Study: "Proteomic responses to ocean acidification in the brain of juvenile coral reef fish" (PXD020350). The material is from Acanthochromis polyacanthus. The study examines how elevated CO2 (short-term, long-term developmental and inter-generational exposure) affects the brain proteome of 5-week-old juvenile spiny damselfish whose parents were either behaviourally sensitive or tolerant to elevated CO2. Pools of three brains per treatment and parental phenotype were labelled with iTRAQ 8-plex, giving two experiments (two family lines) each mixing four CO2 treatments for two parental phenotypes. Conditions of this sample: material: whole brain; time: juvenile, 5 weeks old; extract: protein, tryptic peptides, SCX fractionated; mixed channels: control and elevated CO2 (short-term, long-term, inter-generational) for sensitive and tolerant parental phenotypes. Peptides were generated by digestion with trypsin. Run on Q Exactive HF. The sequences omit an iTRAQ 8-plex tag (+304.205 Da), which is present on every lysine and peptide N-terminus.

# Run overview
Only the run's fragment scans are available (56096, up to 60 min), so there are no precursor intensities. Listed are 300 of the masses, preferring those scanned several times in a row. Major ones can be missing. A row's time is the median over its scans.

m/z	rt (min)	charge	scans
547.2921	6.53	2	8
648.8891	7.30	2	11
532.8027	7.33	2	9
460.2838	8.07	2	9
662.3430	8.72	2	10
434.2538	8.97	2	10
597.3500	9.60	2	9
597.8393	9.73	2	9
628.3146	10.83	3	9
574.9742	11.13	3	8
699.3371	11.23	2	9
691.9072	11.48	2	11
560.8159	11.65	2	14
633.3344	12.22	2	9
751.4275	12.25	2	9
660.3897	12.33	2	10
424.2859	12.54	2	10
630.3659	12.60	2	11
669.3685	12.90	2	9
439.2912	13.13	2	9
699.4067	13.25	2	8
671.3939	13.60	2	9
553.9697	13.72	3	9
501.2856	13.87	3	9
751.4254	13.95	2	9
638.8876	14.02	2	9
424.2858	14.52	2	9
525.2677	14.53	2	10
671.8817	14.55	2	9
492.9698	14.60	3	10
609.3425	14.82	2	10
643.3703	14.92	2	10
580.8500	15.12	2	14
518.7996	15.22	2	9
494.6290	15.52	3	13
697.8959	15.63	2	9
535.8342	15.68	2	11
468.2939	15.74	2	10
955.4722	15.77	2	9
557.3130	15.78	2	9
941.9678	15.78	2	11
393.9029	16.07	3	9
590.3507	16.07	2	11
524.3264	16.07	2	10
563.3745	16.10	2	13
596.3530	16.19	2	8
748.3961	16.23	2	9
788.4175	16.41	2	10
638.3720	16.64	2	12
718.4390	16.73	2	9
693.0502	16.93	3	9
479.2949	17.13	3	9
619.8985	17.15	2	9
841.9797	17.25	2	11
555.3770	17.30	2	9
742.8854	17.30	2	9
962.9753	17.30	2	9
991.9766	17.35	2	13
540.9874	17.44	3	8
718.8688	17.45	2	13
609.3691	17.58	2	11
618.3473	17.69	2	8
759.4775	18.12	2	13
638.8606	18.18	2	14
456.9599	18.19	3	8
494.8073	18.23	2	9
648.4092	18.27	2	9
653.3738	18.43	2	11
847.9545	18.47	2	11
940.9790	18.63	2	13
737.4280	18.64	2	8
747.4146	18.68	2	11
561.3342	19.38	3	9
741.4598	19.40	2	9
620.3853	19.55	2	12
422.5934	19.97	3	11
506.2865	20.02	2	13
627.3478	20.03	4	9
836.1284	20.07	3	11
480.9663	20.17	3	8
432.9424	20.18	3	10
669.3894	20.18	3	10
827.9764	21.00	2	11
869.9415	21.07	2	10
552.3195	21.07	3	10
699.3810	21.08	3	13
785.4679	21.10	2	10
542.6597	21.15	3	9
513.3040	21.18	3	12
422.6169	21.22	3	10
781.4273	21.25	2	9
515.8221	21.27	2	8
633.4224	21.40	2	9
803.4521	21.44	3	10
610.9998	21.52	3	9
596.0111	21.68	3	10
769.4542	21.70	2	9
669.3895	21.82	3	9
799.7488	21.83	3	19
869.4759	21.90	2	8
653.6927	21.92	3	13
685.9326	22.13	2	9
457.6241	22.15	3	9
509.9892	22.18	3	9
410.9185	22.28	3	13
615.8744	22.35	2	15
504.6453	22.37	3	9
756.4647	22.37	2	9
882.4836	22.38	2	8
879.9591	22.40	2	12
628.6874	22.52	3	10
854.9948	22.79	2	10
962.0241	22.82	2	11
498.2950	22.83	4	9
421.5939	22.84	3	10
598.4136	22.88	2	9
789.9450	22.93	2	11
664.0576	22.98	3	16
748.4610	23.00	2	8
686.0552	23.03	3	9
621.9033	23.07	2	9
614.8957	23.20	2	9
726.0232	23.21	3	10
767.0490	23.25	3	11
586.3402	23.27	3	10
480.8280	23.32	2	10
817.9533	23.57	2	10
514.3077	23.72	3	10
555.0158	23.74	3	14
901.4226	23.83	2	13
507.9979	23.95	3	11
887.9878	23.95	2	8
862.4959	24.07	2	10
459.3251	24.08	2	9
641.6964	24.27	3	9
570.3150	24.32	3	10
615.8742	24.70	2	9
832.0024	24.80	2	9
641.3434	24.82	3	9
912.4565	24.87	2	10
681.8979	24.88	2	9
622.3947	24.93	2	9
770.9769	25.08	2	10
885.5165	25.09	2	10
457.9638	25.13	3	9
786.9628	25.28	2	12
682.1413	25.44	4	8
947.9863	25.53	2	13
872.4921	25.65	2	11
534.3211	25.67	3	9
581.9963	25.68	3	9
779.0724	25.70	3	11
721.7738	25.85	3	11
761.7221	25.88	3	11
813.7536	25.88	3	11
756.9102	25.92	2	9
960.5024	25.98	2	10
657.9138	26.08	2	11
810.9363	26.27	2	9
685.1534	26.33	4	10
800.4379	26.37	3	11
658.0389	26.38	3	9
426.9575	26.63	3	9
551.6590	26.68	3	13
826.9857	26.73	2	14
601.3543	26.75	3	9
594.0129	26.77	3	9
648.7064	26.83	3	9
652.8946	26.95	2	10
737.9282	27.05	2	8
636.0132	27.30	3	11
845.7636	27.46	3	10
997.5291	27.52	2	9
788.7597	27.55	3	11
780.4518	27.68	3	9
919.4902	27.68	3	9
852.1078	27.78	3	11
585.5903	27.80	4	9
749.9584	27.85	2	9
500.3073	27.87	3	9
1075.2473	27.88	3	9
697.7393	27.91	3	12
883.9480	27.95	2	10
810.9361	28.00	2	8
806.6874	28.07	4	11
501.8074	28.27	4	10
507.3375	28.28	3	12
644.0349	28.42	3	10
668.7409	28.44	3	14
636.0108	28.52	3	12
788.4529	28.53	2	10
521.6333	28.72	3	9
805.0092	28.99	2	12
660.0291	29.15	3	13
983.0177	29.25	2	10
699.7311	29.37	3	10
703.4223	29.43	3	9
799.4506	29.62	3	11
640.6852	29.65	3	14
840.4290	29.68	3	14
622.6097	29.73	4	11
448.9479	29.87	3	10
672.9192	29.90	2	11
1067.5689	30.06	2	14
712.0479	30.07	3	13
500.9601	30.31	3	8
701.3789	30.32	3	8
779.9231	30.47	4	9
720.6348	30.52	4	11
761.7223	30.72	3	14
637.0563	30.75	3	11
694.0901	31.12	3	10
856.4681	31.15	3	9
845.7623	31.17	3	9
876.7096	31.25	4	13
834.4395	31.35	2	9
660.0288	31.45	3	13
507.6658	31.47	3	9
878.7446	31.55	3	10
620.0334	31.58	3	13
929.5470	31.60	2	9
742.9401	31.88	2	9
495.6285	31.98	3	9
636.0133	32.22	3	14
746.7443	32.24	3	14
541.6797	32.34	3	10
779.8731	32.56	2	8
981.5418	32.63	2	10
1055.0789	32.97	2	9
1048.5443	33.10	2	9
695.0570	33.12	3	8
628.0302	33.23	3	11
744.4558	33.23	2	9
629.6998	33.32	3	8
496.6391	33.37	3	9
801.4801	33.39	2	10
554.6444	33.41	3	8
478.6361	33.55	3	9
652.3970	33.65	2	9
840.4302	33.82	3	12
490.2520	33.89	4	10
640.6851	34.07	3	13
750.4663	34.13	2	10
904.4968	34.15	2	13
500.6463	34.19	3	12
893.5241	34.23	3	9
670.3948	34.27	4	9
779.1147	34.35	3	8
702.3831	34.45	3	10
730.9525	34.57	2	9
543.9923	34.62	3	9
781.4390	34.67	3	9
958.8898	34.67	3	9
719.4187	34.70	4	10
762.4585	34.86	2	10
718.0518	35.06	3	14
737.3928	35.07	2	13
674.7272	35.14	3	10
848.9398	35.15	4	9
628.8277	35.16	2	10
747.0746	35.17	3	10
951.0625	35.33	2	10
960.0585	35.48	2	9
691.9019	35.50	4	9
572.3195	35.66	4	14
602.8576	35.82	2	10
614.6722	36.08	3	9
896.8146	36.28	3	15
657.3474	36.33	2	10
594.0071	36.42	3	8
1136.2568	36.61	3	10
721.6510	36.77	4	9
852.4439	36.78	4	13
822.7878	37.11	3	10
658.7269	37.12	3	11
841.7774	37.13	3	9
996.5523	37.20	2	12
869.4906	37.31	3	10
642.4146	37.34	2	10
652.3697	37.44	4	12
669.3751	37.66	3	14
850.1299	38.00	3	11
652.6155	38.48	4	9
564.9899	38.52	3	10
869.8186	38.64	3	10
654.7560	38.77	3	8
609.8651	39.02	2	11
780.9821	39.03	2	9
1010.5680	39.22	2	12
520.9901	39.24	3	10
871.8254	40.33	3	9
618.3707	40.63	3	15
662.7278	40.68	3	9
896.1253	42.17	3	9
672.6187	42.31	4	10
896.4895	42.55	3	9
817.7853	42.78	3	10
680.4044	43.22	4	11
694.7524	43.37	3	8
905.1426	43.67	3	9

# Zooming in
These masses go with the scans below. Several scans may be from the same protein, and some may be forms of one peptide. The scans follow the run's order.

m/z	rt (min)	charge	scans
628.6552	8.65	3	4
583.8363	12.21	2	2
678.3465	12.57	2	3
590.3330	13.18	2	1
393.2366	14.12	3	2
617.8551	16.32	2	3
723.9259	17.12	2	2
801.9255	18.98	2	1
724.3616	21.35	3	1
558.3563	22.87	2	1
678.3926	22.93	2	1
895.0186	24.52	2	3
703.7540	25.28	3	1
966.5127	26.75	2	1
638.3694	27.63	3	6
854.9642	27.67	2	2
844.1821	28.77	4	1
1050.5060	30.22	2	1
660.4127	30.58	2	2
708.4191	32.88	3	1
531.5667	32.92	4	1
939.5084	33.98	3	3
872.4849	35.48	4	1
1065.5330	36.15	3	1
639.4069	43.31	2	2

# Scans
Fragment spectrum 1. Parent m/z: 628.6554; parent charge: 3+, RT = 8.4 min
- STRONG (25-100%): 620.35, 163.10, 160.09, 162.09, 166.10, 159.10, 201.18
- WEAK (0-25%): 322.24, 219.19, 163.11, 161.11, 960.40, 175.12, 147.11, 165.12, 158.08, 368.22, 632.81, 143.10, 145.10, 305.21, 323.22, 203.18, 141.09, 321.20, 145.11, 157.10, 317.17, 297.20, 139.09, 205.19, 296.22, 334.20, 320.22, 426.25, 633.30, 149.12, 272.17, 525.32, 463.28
Call: SAAESEGGRDPPPGPR
How sure: strong
What each peak is:
ion	m/z
y(6)	620.35
y(1)	175.12
b(10)^2	632.81
y(4)	426.25
y(2)	272.17
b(2)	463.28

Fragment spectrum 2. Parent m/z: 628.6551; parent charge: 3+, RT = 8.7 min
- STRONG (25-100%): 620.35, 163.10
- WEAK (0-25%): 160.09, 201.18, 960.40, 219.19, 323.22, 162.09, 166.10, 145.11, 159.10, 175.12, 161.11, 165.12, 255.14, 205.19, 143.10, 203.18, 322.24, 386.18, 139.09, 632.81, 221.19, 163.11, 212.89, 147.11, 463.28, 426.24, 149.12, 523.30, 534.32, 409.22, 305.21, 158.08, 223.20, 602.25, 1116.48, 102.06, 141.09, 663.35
Same precursor as scan 1 and at about the same time. Shared peaks include that scan's b(2), b(10)^2, y(1), y(4) and y(6).
Call: SAAESEGGRDPPPGPR
How sure: strong
What each peak is:
ion	m/z
y(6)	620.35
y(1)	175.12
y(2)-NH3	255.14
GGRD internal	386.18
b(10)^2	632.81
b(2)	463.28
y(4)	426.24
y(5)	523.30
b(3)	534.32
y(4)-NH3	409.22
E immonium	102.06

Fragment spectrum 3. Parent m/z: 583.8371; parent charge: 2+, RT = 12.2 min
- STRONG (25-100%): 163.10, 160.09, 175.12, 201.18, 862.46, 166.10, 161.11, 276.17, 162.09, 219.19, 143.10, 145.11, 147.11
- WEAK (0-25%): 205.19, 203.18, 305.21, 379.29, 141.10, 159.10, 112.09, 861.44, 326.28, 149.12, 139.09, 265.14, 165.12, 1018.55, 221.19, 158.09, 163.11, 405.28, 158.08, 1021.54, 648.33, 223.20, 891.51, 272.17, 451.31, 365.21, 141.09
Call: TLTAAETR
How sure: strong
What each peak is:
ion	m/z
y(1)	175.12
y(2)	276.17
R-NH3 immonium	112.09
y(5)-H2O^2	265.14
y(1)-NH3	158.09
y(6)	648.33
b(6)	891.51

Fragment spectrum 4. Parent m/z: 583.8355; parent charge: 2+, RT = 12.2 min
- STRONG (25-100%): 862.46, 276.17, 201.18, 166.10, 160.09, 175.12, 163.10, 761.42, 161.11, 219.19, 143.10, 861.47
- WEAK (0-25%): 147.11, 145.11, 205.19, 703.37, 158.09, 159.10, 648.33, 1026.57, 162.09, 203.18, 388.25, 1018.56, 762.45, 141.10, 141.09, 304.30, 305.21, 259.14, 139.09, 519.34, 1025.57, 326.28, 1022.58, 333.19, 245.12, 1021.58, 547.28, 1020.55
Same precursor as scan 3 and at about the same time. Shared peaks include scan 3's y(1), y(2) and y(6).
Call: TLTAAETR
How sure: very strong
What each peak is:
ion	m/z
y(2)	276.17
y(1)	175.12
y(7)	761.42
y(1)-NH3	158.09
y(6)	648.33
y(2)-NH3	259.14
b(2)	519.34
y(5)	547.28

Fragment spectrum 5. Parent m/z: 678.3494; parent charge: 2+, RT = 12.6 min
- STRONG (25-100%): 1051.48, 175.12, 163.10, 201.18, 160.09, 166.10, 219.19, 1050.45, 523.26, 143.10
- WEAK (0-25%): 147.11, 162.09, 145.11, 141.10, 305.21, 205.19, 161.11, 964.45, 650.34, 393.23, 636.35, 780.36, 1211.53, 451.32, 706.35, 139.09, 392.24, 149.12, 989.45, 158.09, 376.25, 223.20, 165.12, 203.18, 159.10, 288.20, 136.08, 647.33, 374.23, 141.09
Call: SGSNPSEAFR
How sure: strong
What each peak is:
ion	m/z
y(1)	175.12
y(9)	964.45
b(4)	650.34
y(3)	393.23
y(6)	706.35
b(1)	392.24
y(1)-NH3	158.09

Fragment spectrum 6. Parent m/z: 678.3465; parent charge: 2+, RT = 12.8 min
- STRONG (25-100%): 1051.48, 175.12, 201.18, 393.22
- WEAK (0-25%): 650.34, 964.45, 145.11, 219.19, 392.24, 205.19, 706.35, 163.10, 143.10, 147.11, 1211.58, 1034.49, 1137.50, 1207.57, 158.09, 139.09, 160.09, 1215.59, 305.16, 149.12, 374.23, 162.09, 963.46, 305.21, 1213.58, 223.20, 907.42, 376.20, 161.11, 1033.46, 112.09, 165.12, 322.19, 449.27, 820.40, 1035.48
The same precursor as scan 5 and at about the same time. Shared peaks include scan 5's b(1), b(4), y(1), y(3), y(6) and y(9).
Call: SGSNPSEAFR
How sure: very strong
What each peak is:
ion	m/z
y(1)	175.12
y(3)	393.22
b(4)	650.34
y(9)	964.45
b(1)	392.24
y(6)	706.35
b(8)	1034.49
y(1)-NH3	158.09
y(2)-NH3	305.16
b(7)	963.46
cleaved tag	305.21
y(8)	907.42
y(3)-NH3	376.20
R-NH3 immonium	112.09
y(2)	322.19
b(2)	449.27
y(7)	820.40

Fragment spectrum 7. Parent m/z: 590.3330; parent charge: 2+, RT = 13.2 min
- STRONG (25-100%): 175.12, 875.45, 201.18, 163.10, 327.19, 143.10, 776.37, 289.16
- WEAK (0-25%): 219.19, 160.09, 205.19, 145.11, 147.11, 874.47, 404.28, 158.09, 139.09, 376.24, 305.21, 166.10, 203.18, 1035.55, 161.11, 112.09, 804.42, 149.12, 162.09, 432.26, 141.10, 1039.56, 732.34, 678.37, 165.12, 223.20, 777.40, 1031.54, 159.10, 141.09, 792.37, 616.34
Call: ATSNVLDR
How sure: very strong
What each peak is:
ion	m/z
y(1)	175.12
y(1)-NH3	158.09
R-NH3 immonium	112.09
y(7)	804.42
b(4)	678.37
y(5)	616.34

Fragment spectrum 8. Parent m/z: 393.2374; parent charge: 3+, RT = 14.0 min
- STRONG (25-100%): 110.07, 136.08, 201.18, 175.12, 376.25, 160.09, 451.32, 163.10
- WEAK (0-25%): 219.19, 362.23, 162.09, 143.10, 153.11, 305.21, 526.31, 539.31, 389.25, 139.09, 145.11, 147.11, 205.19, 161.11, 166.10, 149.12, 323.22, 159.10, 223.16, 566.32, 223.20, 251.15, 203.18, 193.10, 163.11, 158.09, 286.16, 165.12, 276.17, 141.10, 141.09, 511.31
Call: AYLHITR
How sure: very strong
What each peak is:
ion	m/z
H immonium	110.07
Y immonium	136.08
y(1)	175.12
b(1)	376.25
y(4)	526.31
b(2)	539.31
y(3)	389.25
LH-CO internal	223.16
LH internal	251.15
y(1)-NH3	158.09
y(2)	276.17
a(2)	511.31

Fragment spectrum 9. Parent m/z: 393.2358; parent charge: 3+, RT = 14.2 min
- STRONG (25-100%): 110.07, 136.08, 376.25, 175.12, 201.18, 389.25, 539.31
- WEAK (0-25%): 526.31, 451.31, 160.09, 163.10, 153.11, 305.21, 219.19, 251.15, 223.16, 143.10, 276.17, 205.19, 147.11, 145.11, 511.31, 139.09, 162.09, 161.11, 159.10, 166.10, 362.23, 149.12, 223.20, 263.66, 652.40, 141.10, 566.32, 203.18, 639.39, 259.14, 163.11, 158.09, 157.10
Same precursor as scan 8 and at about the same time. Recurring here: scan 8's b(1), b(2), y(1), y(2), y(3) and y(4).
Call: AYLHITR
How sure: very strong
What each peak is:
ion	m/z
H immonium	110.07
Y immonium	136.08
b(1)	376.25
y(1)	175.12
y(3)	389.25
b(2)	539.31
y(4)	526.31
cleaved tag	305.21
LH internal	251.15
LH-CO internal	223.16
y(2)	276.17
a(2)	511.31
y(4)^2	263.66
b(3)	652.40
y(5)	639.39
y(2)-NH3	259.14
y(1)-NH3	158.09

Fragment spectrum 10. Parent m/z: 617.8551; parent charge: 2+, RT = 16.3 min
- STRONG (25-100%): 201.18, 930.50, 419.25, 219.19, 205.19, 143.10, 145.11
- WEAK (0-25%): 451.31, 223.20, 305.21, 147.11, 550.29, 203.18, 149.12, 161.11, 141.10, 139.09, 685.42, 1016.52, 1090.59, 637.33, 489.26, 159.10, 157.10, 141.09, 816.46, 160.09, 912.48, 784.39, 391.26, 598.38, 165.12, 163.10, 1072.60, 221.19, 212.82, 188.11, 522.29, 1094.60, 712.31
Call: no reliable match

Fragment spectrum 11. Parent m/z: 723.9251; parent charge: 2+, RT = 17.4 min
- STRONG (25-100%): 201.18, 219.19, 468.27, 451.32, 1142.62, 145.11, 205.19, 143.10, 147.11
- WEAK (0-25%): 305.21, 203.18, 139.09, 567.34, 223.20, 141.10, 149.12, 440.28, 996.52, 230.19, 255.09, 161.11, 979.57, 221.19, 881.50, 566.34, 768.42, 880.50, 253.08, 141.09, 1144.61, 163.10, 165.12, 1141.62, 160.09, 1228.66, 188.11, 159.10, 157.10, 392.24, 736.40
Call: YVSNIDK
How sure: very strong
What each peak is:
ion	m/z
b(1)	468.27
y(1)	451.32
cleaved tag	305.21
b(2)	567.34
a(1)	440.28
b(6)	996.52
y(6)	979.57
b(5)	881.50
y(2)	566.34
b(4)	768.42
y(5)	880.50

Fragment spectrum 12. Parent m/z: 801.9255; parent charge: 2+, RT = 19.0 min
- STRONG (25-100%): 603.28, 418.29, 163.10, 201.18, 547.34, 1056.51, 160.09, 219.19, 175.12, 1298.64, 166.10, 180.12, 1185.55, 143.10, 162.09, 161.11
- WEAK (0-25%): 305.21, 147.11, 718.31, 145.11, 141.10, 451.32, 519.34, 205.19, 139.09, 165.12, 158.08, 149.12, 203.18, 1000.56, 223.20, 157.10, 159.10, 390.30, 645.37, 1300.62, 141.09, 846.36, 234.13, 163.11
Call: unknown

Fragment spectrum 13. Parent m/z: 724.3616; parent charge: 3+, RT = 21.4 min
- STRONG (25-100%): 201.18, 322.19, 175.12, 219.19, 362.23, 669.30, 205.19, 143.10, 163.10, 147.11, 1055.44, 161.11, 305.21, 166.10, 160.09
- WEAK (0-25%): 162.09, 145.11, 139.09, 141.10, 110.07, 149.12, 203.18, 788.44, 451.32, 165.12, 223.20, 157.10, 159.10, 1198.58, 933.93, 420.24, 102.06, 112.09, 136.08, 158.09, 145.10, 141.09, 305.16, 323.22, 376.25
Call: GPLTDTARPSSDMSEFR
How sure: strong
What each peak is:
ion	m/z
y(2)	322.19
y(1)	175.12
b(1)	362.23
y(5)	669.30
y(9)	1055.44
cleaved tag	305.21
b(5)	788.44
E immonium	102.06
R-NH3 immonium	112.09
y(1)-NH3	158.09
y(2)-NH3	305.16

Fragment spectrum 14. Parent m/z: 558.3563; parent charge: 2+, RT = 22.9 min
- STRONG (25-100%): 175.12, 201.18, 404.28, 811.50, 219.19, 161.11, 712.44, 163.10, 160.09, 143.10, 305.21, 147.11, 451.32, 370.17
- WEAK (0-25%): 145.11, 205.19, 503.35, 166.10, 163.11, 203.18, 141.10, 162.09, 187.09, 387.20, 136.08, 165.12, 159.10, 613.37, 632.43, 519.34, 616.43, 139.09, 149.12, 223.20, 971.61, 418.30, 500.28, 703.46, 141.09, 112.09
Call: VVILPDR
How sure: very strong
What each peak is:
ion	m/z
y(1)	175.12
b(1)	404.28
y(6)	712.44
cleaved tag	305.21
y(3)-NH3	370.17
b(2)	503.35
y(3)	387.20
y(5)	613.37
b(3)	616.43
y(4)	500.28
R-NH3 immonium	112.09

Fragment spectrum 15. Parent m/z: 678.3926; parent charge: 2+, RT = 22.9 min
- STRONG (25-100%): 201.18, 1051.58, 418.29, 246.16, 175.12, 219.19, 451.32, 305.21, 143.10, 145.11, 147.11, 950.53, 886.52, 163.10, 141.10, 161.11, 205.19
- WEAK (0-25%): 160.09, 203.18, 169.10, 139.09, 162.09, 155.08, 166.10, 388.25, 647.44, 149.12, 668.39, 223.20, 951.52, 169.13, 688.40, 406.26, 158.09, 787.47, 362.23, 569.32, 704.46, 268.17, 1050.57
Call: TYVLTVEAR
How sure: very strong
What each peak is:
ion	m/z
y(2)	246.16
y(1)	175.12
y(8)	950.53
b(3)	668.39
y(6)	688.40
b(1)	406.26
y(1)-NH3	158.09
y(7)	787.47
b(2)	569.32

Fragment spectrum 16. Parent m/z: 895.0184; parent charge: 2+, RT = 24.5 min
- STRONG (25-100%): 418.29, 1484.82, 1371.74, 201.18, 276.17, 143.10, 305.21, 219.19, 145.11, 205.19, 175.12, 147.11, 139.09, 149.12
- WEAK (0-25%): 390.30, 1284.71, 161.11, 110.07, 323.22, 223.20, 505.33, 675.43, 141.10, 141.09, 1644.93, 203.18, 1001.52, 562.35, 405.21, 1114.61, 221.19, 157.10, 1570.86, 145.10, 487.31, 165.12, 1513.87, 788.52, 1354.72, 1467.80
Call: ISGDYAQVSLK
How sure: very weak
What each peak is:
ion	m/z
b(1)	418.29
y(10)	1371.74
cleaved tag	305.21
a(1)	390.30
y(9)	1284.71
b(2)	505.33
b(3)	562.35
b(2)-H2O	487.31
y(10)-NH3	1354.72

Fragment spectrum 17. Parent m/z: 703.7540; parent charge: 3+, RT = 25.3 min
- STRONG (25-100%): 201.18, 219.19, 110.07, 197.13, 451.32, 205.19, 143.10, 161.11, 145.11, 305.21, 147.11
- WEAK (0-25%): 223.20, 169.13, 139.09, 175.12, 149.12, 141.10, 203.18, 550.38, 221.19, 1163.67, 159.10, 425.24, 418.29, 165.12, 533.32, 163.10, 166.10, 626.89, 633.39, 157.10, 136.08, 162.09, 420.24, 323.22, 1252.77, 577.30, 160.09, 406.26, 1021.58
Call: TGGIITVAAGLDREK
How sure: strong
What each peak is:
ion	m/z
y(1)	451.32
cleaved tag	305.21
y(8)	1163.67
b(4)	633.39
b(1)	406.26
y(6)	1021.58

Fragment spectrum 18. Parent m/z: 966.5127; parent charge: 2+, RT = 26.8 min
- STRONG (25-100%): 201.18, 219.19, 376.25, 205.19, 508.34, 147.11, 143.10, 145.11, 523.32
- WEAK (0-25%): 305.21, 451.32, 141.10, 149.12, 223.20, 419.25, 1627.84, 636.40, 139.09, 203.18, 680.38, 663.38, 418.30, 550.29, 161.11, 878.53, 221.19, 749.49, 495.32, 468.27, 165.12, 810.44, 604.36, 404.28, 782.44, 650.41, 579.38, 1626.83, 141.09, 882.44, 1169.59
Call: AFLLEGDSDGDGK
How sure: very strong
What each peak is:
ion	m/z
b(1)	376.25
y(2)	508.34
b(2)	523.32
cleaved tag	305.21
y(1)	451.32
b(3)	636.40
y(4)	680.38
b(5)	878.53
b(4)	749.49
a(2)	495.32
y(6)	882.44

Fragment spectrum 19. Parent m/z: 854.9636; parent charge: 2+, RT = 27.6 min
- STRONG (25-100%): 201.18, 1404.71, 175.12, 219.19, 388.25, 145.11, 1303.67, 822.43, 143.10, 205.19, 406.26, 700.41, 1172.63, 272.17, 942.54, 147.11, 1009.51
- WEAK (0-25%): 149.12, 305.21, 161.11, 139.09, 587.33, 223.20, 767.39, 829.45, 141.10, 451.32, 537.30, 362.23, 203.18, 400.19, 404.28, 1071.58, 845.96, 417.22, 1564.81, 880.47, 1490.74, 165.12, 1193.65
Call: TMTELEIAVNQR
How sure: very strong
What each peak is:
ion	m/z
y(1)	175.12
y(11)	1303.67
b(1)	406.26
y(6)	700.41
y(10)	1172.63
y(8)	942.54
b(6)	1009.51
y(5)	587.33
b(4)	767.39
y(7)	829.45
b(2)	537.30
y(3)-NH3	400.19
y(9)	1071.58
parent-H2O^2	845.96
y(3)	417.22
b(5)	880.47
b(8)	1193.65

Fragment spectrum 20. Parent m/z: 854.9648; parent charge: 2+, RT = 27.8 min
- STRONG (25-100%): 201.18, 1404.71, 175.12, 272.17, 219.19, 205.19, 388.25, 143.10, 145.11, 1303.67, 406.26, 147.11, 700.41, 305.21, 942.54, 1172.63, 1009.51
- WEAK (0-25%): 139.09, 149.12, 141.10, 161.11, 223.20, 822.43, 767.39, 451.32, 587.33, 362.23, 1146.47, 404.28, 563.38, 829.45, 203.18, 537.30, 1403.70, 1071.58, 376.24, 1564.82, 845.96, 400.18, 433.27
Same precursor as scan 19 and at about the same time. The peaks in common include that scan's y(1), y(5), y(6), y(7), y(8), y(9), y(10) and y(11).
Call: TMTELEIAVNQR
How sure: very strong
What each peak is:
ion	m/z
y(1)	175.12
y(11)	1303.67
b(1)	406.26
y(6)	700.41
cleaved tag	305.21
y(8)	942.54
y(10)	1172.63
b(6)	1009.51
b(4)	767.39
y(5)	587.33
y(7)	829.45
b(2)	537.30
y(9)	1071.58
parent-H2O^2	845.96

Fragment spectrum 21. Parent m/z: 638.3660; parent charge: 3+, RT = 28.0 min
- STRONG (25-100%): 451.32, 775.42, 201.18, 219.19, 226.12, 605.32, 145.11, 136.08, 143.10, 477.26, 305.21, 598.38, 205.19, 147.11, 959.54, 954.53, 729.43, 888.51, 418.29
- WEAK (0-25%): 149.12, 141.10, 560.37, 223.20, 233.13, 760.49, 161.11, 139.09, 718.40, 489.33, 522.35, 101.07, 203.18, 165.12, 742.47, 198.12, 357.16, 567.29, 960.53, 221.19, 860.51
Call: GDQIGIAPQMFK
How sure: very strong
What each peak is:
ion	m/z
y(1)	451.32
b(5)	775.42
b(3)	605.32
b(2)	477.26
cleaved tag	305.21
y(2)	598.38
b(7)	959.54
y(5)	954.53
y(3)	729.43
b(6)	888.51
b(4)	718.40
Q immonium	101.07
PQM internal	357.16
a(6)	860.51

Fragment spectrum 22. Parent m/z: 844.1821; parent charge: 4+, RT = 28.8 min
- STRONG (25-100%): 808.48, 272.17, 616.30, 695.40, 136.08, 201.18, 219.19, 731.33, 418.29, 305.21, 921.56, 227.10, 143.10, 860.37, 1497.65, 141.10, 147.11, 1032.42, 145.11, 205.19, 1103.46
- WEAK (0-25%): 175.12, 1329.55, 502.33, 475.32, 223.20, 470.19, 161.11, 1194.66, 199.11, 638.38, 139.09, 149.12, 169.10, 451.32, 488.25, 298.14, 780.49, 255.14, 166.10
Call: LGYGLLSGEYSKPAPEAGDEN[+0.9840]GASEPR
How sure: very strong
What each peak is:
ion	m/z
b(5)	808.48
y(2)	272.17
y(6)	616.30
b(4)	695.40
Y immonium	136.08
y(7)	731.33
b(1)	418.29
cleaved tag	305.21
b(6)	921.56
PE internal	227.10
y(8)	860.37
y(15)	1497.65
PA-CO internal	141.10
y(10)	1032.42
y(11)	1103.46
y(1)	175.12
y(13)	1329.55
b(2)	475.32
PEAGD internal	470.19
b(9)	1194.66
PE-CO internal	199.11
b(3)	638.38
PA internal	169.10
y(4)	488.25
APE internal	298.14
a(5)	780.49
y(2)-NH3	255.14

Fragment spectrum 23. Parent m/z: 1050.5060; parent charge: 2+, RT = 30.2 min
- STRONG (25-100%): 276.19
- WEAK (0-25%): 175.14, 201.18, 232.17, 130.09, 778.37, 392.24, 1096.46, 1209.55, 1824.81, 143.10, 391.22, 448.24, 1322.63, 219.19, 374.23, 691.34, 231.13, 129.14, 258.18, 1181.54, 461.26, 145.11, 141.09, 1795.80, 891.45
Call: not identified

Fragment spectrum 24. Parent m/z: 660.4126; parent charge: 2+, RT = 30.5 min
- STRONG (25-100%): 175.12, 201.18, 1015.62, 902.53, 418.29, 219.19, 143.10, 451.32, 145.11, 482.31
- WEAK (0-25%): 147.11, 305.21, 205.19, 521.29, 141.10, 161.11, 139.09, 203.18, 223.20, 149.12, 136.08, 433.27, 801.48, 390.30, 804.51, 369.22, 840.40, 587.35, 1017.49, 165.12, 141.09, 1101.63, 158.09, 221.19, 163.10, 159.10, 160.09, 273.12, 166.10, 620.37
Call: ITTIAILDR
How sure: very strong
What each peak is:
ion	m/z
y(1)	175.12
y(8)	902.53
b(1)	418.29
cleaved tag	305.21
y(7)	801.48
a(1)	390.30
b(5)	804.51
y(5)	587.35
y(1)-NH3	158.09
y(2)-NH3	273.12

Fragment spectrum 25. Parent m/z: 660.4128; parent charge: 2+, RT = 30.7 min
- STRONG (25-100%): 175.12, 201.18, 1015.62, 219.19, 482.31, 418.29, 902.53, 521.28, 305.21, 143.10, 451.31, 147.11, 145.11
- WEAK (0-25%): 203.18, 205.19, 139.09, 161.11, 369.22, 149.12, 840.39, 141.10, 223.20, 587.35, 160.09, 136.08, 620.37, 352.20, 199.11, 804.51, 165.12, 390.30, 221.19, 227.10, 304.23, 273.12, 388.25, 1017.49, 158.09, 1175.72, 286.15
The same precursor as scan 24 and at about the same time. Recurring here: that scan's b(1), b(5), y(1), y(5) and y(8).
Call: ITTIAILDR
How sure: very strong
What each peak is:
ion	m/z
y(1)	175.12
b(1)	418.29
y(8)	902.53
cleaved tag	305.21
y(5)	587.35
b(5)	804.51
a(1)	390.30
y(2)-NH3	273.12
y(1)-NH3	158.09

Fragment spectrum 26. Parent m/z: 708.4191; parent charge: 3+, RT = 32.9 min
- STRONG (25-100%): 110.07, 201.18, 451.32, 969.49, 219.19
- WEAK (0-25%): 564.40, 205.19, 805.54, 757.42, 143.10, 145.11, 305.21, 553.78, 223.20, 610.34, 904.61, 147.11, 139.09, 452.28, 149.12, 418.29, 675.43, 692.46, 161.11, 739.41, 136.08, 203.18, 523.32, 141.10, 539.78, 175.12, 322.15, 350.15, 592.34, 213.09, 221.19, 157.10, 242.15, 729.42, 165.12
Call: FASFPDHLVIQIK
How sure: very strong
What each peak is:
ion	m/z
H immonium	110.07
y(1)	451.32
b(6)	969.49
y(2)	564.40
y(4)	805.54
b(4)	757.42
cleaved tag	305.21
b(7)^2	553.78
b(3)	610.34
y(5)	904.61
b(1)	452.28
y(3)-NH3	675.43
y(3)	692.46
b(4)-H2O	739.41
b(2)	523.32
PDH internal	350.15
b(3)-H2O	592.34
PD internal	213.09
IQ internal	242.15
a(4)	729.42

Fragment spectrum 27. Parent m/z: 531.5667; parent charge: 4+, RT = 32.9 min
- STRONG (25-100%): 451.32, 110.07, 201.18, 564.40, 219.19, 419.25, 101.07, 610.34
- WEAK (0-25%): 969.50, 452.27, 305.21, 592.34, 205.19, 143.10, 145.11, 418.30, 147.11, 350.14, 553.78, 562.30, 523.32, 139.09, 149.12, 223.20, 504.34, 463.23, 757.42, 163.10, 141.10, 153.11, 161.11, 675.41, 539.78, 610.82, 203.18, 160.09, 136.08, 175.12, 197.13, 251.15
The same neutral mass as scan 26, at another charge and at about the same time. The peaks in common include scan 26's b(2), b(3), b(4), b(6), b(7)^2, y(1) and y(2).
Call: FASFPDHLVIQIK
How sure: very strong
What each peak is:
ion	m/z
y(1)	451.32
H immonium	110.07
y(2)	564.40
Q immonium	101.07
b(3)	610.34
b(6)	969.50
cleaved tag	305.21
b(3)-H2O	592.34
PDH internal	350.14
b(7)^2	553.78
PDHLV internal	562.30
b(2)	523.32
PDHL internal	463.23
b(4)	757.42
y(9)-NH3^2	675.41
HL internal	251.15

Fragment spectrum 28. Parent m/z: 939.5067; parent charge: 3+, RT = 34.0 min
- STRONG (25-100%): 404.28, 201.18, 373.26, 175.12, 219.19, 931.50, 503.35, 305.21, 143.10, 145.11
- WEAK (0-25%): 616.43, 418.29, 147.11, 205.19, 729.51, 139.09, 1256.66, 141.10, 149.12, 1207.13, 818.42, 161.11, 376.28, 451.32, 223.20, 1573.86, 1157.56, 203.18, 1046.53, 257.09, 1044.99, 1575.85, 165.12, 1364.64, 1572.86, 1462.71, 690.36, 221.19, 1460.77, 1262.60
Compared with scan 14, this peptide measures about 1700.80 Da heavier. Recurring here: that scan's b(1), b(2), b(3) and y(1).
Call: VVILPDRQEVTSEDLGAMADVVR
How sure: very strong
What each peak is:
ion	m/z
b(1)	404.28
y(3)	373.26
y(1)	175.12
y(9)	931.50
b(2)	503.35
cleaved tag	305.21
b(3)	616.43
b(4)	729.51
y(22)^2	1207.13
y(8)	818.42
a(1)	376.28
y(11)-H2O	1157.56
y(10)	1046.53
y(14)	1462.71
y(6)	690.36
y(12)	1262.60

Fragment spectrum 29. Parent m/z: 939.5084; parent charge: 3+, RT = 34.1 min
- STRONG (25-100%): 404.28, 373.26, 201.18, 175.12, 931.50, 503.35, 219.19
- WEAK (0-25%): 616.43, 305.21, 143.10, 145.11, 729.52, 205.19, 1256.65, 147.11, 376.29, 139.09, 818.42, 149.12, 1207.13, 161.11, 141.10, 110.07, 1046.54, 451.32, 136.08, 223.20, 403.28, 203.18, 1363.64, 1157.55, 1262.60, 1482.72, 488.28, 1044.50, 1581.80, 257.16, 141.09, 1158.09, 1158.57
The same precursor as scan 28 and at about the same time. Shared peaks include that scan's b(4), y(1), y(3), y(8), y(9), y(10), y(12) and y(22)^2.
Call: VVILPDRQEVTSEDLGAMADVVR
How sure: very strong
What each peak is:
ion	m/z
b(1)	404.28
y(3)	373.26
y(1)	175.12
y(9)	931.50
b(2)	503.35
b(3)	616.43
cleaved tag	305.21
b(4)	729.52
a(1)	376.29
y(8)	818.42
y(22)^2	1207.13
y(10)	1046.54
y(13)	1363.64
y(11)-H2O	1157.55
y(12)	1262.60
y(4)	488.28
y(19)^2	1044.50
y(2)-NH3	257.16

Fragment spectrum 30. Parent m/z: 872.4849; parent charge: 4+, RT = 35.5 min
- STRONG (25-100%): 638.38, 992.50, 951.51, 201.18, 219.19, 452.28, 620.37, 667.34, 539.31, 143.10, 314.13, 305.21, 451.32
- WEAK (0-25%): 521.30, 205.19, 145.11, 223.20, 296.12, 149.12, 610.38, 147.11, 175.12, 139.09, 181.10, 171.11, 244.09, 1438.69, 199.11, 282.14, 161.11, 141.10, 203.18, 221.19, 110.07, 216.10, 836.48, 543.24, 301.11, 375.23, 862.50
Call: FSVPTDPTTNEGLVTVVKPIDYEISR as its M+1 isotope
How sure: strong
What each peak is:
ion	m/z
b(3)	638.38
y(8)	992.50
b(6)	951.51
b(1)	452.28
b(3)-H2O	620.37
y(5)	667.34
b(2)	539.31
PTD internal	314.13
cleaved tag	305.21
b(2)-H2O	521.30
PTD-H2O internal	296.12
a(3)	610.38
y(1)	175.12
PT-H2O internal	181.10
GL internal	171.11
NE internal	244.09
PT internal	199.11
TN internal	216.10
b(5)	836.48
PTTNE internal	543.24
NEG internal	301.11
y(3)	375.23
y(12)^2	862.50

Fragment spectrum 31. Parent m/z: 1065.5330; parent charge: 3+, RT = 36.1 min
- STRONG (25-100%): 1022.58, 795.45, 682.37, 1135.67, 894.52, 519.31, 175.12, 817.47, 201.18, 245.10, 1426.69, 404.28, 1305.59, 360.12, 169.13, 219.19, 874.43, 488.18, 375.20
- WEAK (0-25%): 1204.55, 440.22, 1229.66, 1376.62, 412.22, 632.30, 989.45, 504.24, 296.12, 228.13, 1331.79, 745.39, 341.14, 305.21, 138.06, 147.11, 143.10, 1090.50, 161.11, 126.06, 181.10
Call: VDYIVQLPVPM[+15.9949]DQATNTDELQEAER
How sure: very strong
What each peak is:
ion	m/z
b(6)	1022.58
b(4)	795.45
b(3)	682.37
b(7)	1135.67
b(5)	894.52
b(2)	519.31
y(1)	175.12
PM[+15.9949] internal	245.10
b(1)	404.28
y(11)	1305.59
PM[+15.9949]D internal	360.12
y(7)	874.43
PM[+15.9949]DQ internal	488.18
y(3)	375.20
y(10)	1204.55
y(12)	1376.62
y(5)	632.30
y(8)	989.45
y(4)	504.24
VQ internal	228.13
b(9)	1331.79
y(6)	745.39
cleaved tag	305.21
y(9)	1090.50

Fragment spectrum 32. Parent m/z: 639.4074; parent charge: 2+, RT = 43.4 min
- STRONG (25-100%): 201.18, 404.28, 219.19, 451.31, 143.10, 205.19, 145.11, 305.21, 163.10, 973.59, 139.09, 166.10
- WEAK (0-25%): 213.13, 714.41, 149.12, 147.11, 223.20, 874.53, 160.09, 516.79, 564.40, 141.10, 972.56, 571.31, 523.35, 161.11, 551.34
Call: unassigned

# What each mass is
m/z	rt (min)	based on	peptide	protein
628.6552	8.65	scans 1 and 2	SAAESEGGRDPPPGPR	Ubiquitin carboxyl-terminal hydrolase (A0A3Q1FJN5)
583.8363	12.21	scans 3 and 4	TLTAAETR	Parvalbumin (A0A3Q1EDM1)
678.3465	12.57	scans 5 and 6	SGSNPSEAFR	Ubiquitin carboxyl-terminal hydrolase (A0A3Q1FJN5)
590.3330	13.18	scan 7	ATSNVLDR	Ubiquitin carboxyl-terminal hydrolase (A0A3Q1FJN5)
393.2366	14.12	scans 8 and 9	AYLHITR	Ubiquitin carboxyl-terminal hydrolase (A0A3Q1FJN5)
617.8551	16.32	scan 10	unknown	-
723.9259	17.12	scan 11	YVSNIDK	Ubiquitin carboxyl-terminal hydrolase (A0A3Q1FJN5)
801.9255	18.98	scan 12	unknown	-
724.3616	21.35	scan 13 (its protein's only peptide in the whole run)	GPLTDTARPSSDMSEFR	SIRT5 (rests on one peptide)
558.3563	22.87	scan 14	VVILPDR	Ubiquitin carboxyl-terminal hydrolase (A0A3Q1FJN5)
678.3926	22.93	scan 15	TYVLTVEAR	Cadherin 2 (A0A3Q1GW42)
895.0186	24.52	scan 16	ISGDYAQVSLK (only a guess)	Cadherin 2 (A0A3Q1GW42), if the peptide is right
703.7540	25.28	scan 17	TGGIITVAAGLDREK	Cadherin 2 (A0A3Q1GW42)
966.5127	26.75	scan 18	AFLLEGDSDGDGK	Parvalbumin (A0A3Q1EDM1)
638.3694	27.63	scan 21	GDQIGIAPQMFK	Ubiquitin carboxyl-terminal hydrolase (A0A3Q1FJN5)
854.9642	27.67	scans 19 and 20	TMTELEIAVNQR	Ubiquitin carboxyl-terminal hydrolase (A0A3Q1FJN5)
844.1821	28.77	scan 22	LGYGLLSGEYSKPAPEAGDEN[+0.9840]GASEPR	Ubiquitin carboxyl-terminal hydrolase (A0A3Q1FJN5)
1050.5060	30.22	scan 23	unknown	-
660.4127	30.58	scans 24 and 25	ITTIAILDR	Cadherin 2 (A0A3Q1GW42)
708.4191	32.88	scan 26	FASFPDHLVIQIK	Ubiquitin carboxyl-terminal hydrolase (A0A3Q1FJN5)
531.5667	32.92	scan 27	FASFPDHLVIQIK	Ubiquitin carboxyl-terminal hydrolase (A0A3Q1FJN5)
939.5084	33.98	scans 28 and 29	VVILPDRQEVTSEDLGAMADVVR	Ubiquitin carboxyl-terminal hydrolase (A0A3Q1FJN5)
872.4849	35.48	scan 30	FSVPTDPTTNEGLVTVVKPIDYEISR as its M+1 isotope	Cadherin 2 (A0A3Q1GW42)
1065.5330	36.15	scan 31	VDYIVQLPVPM[+15.9949]DQATNTDELQEAER	Ubiquitin carboxyl-terminal hydrolase (A0A3Q1FJN5)
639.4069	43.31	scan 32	unknown	-

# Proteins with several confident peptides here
- Scans 1, 2, 5, 6, 7, 8, 9, 11, 14, 19, 20, 21, 22, 26, 27, 28, 29 and 31: 12 peptides of Ubiquitin carboxyl-terminal hydrolase (A0A3Q1FJN5). These scans cover residues 68-74, 120-142, 290-301, 352-358, 378-416, 451-460, 481-505, 556-568, 738-745 and 768-783 of its 848 residues.
- Scans 3, 4 and 18: 2 peptides of Parvalbumin (A0A3Q1EDM1). These scans cover residues 77-97 of its 110 residues.
- Scans 15, 17, 24, 25 and 30: 4 peptides of Cadherin 2 (A0A3Q1GW42). These scans cover residues 331-345, 435-469 and 557-565 of its 910 residues. Scan 16 may belong here too.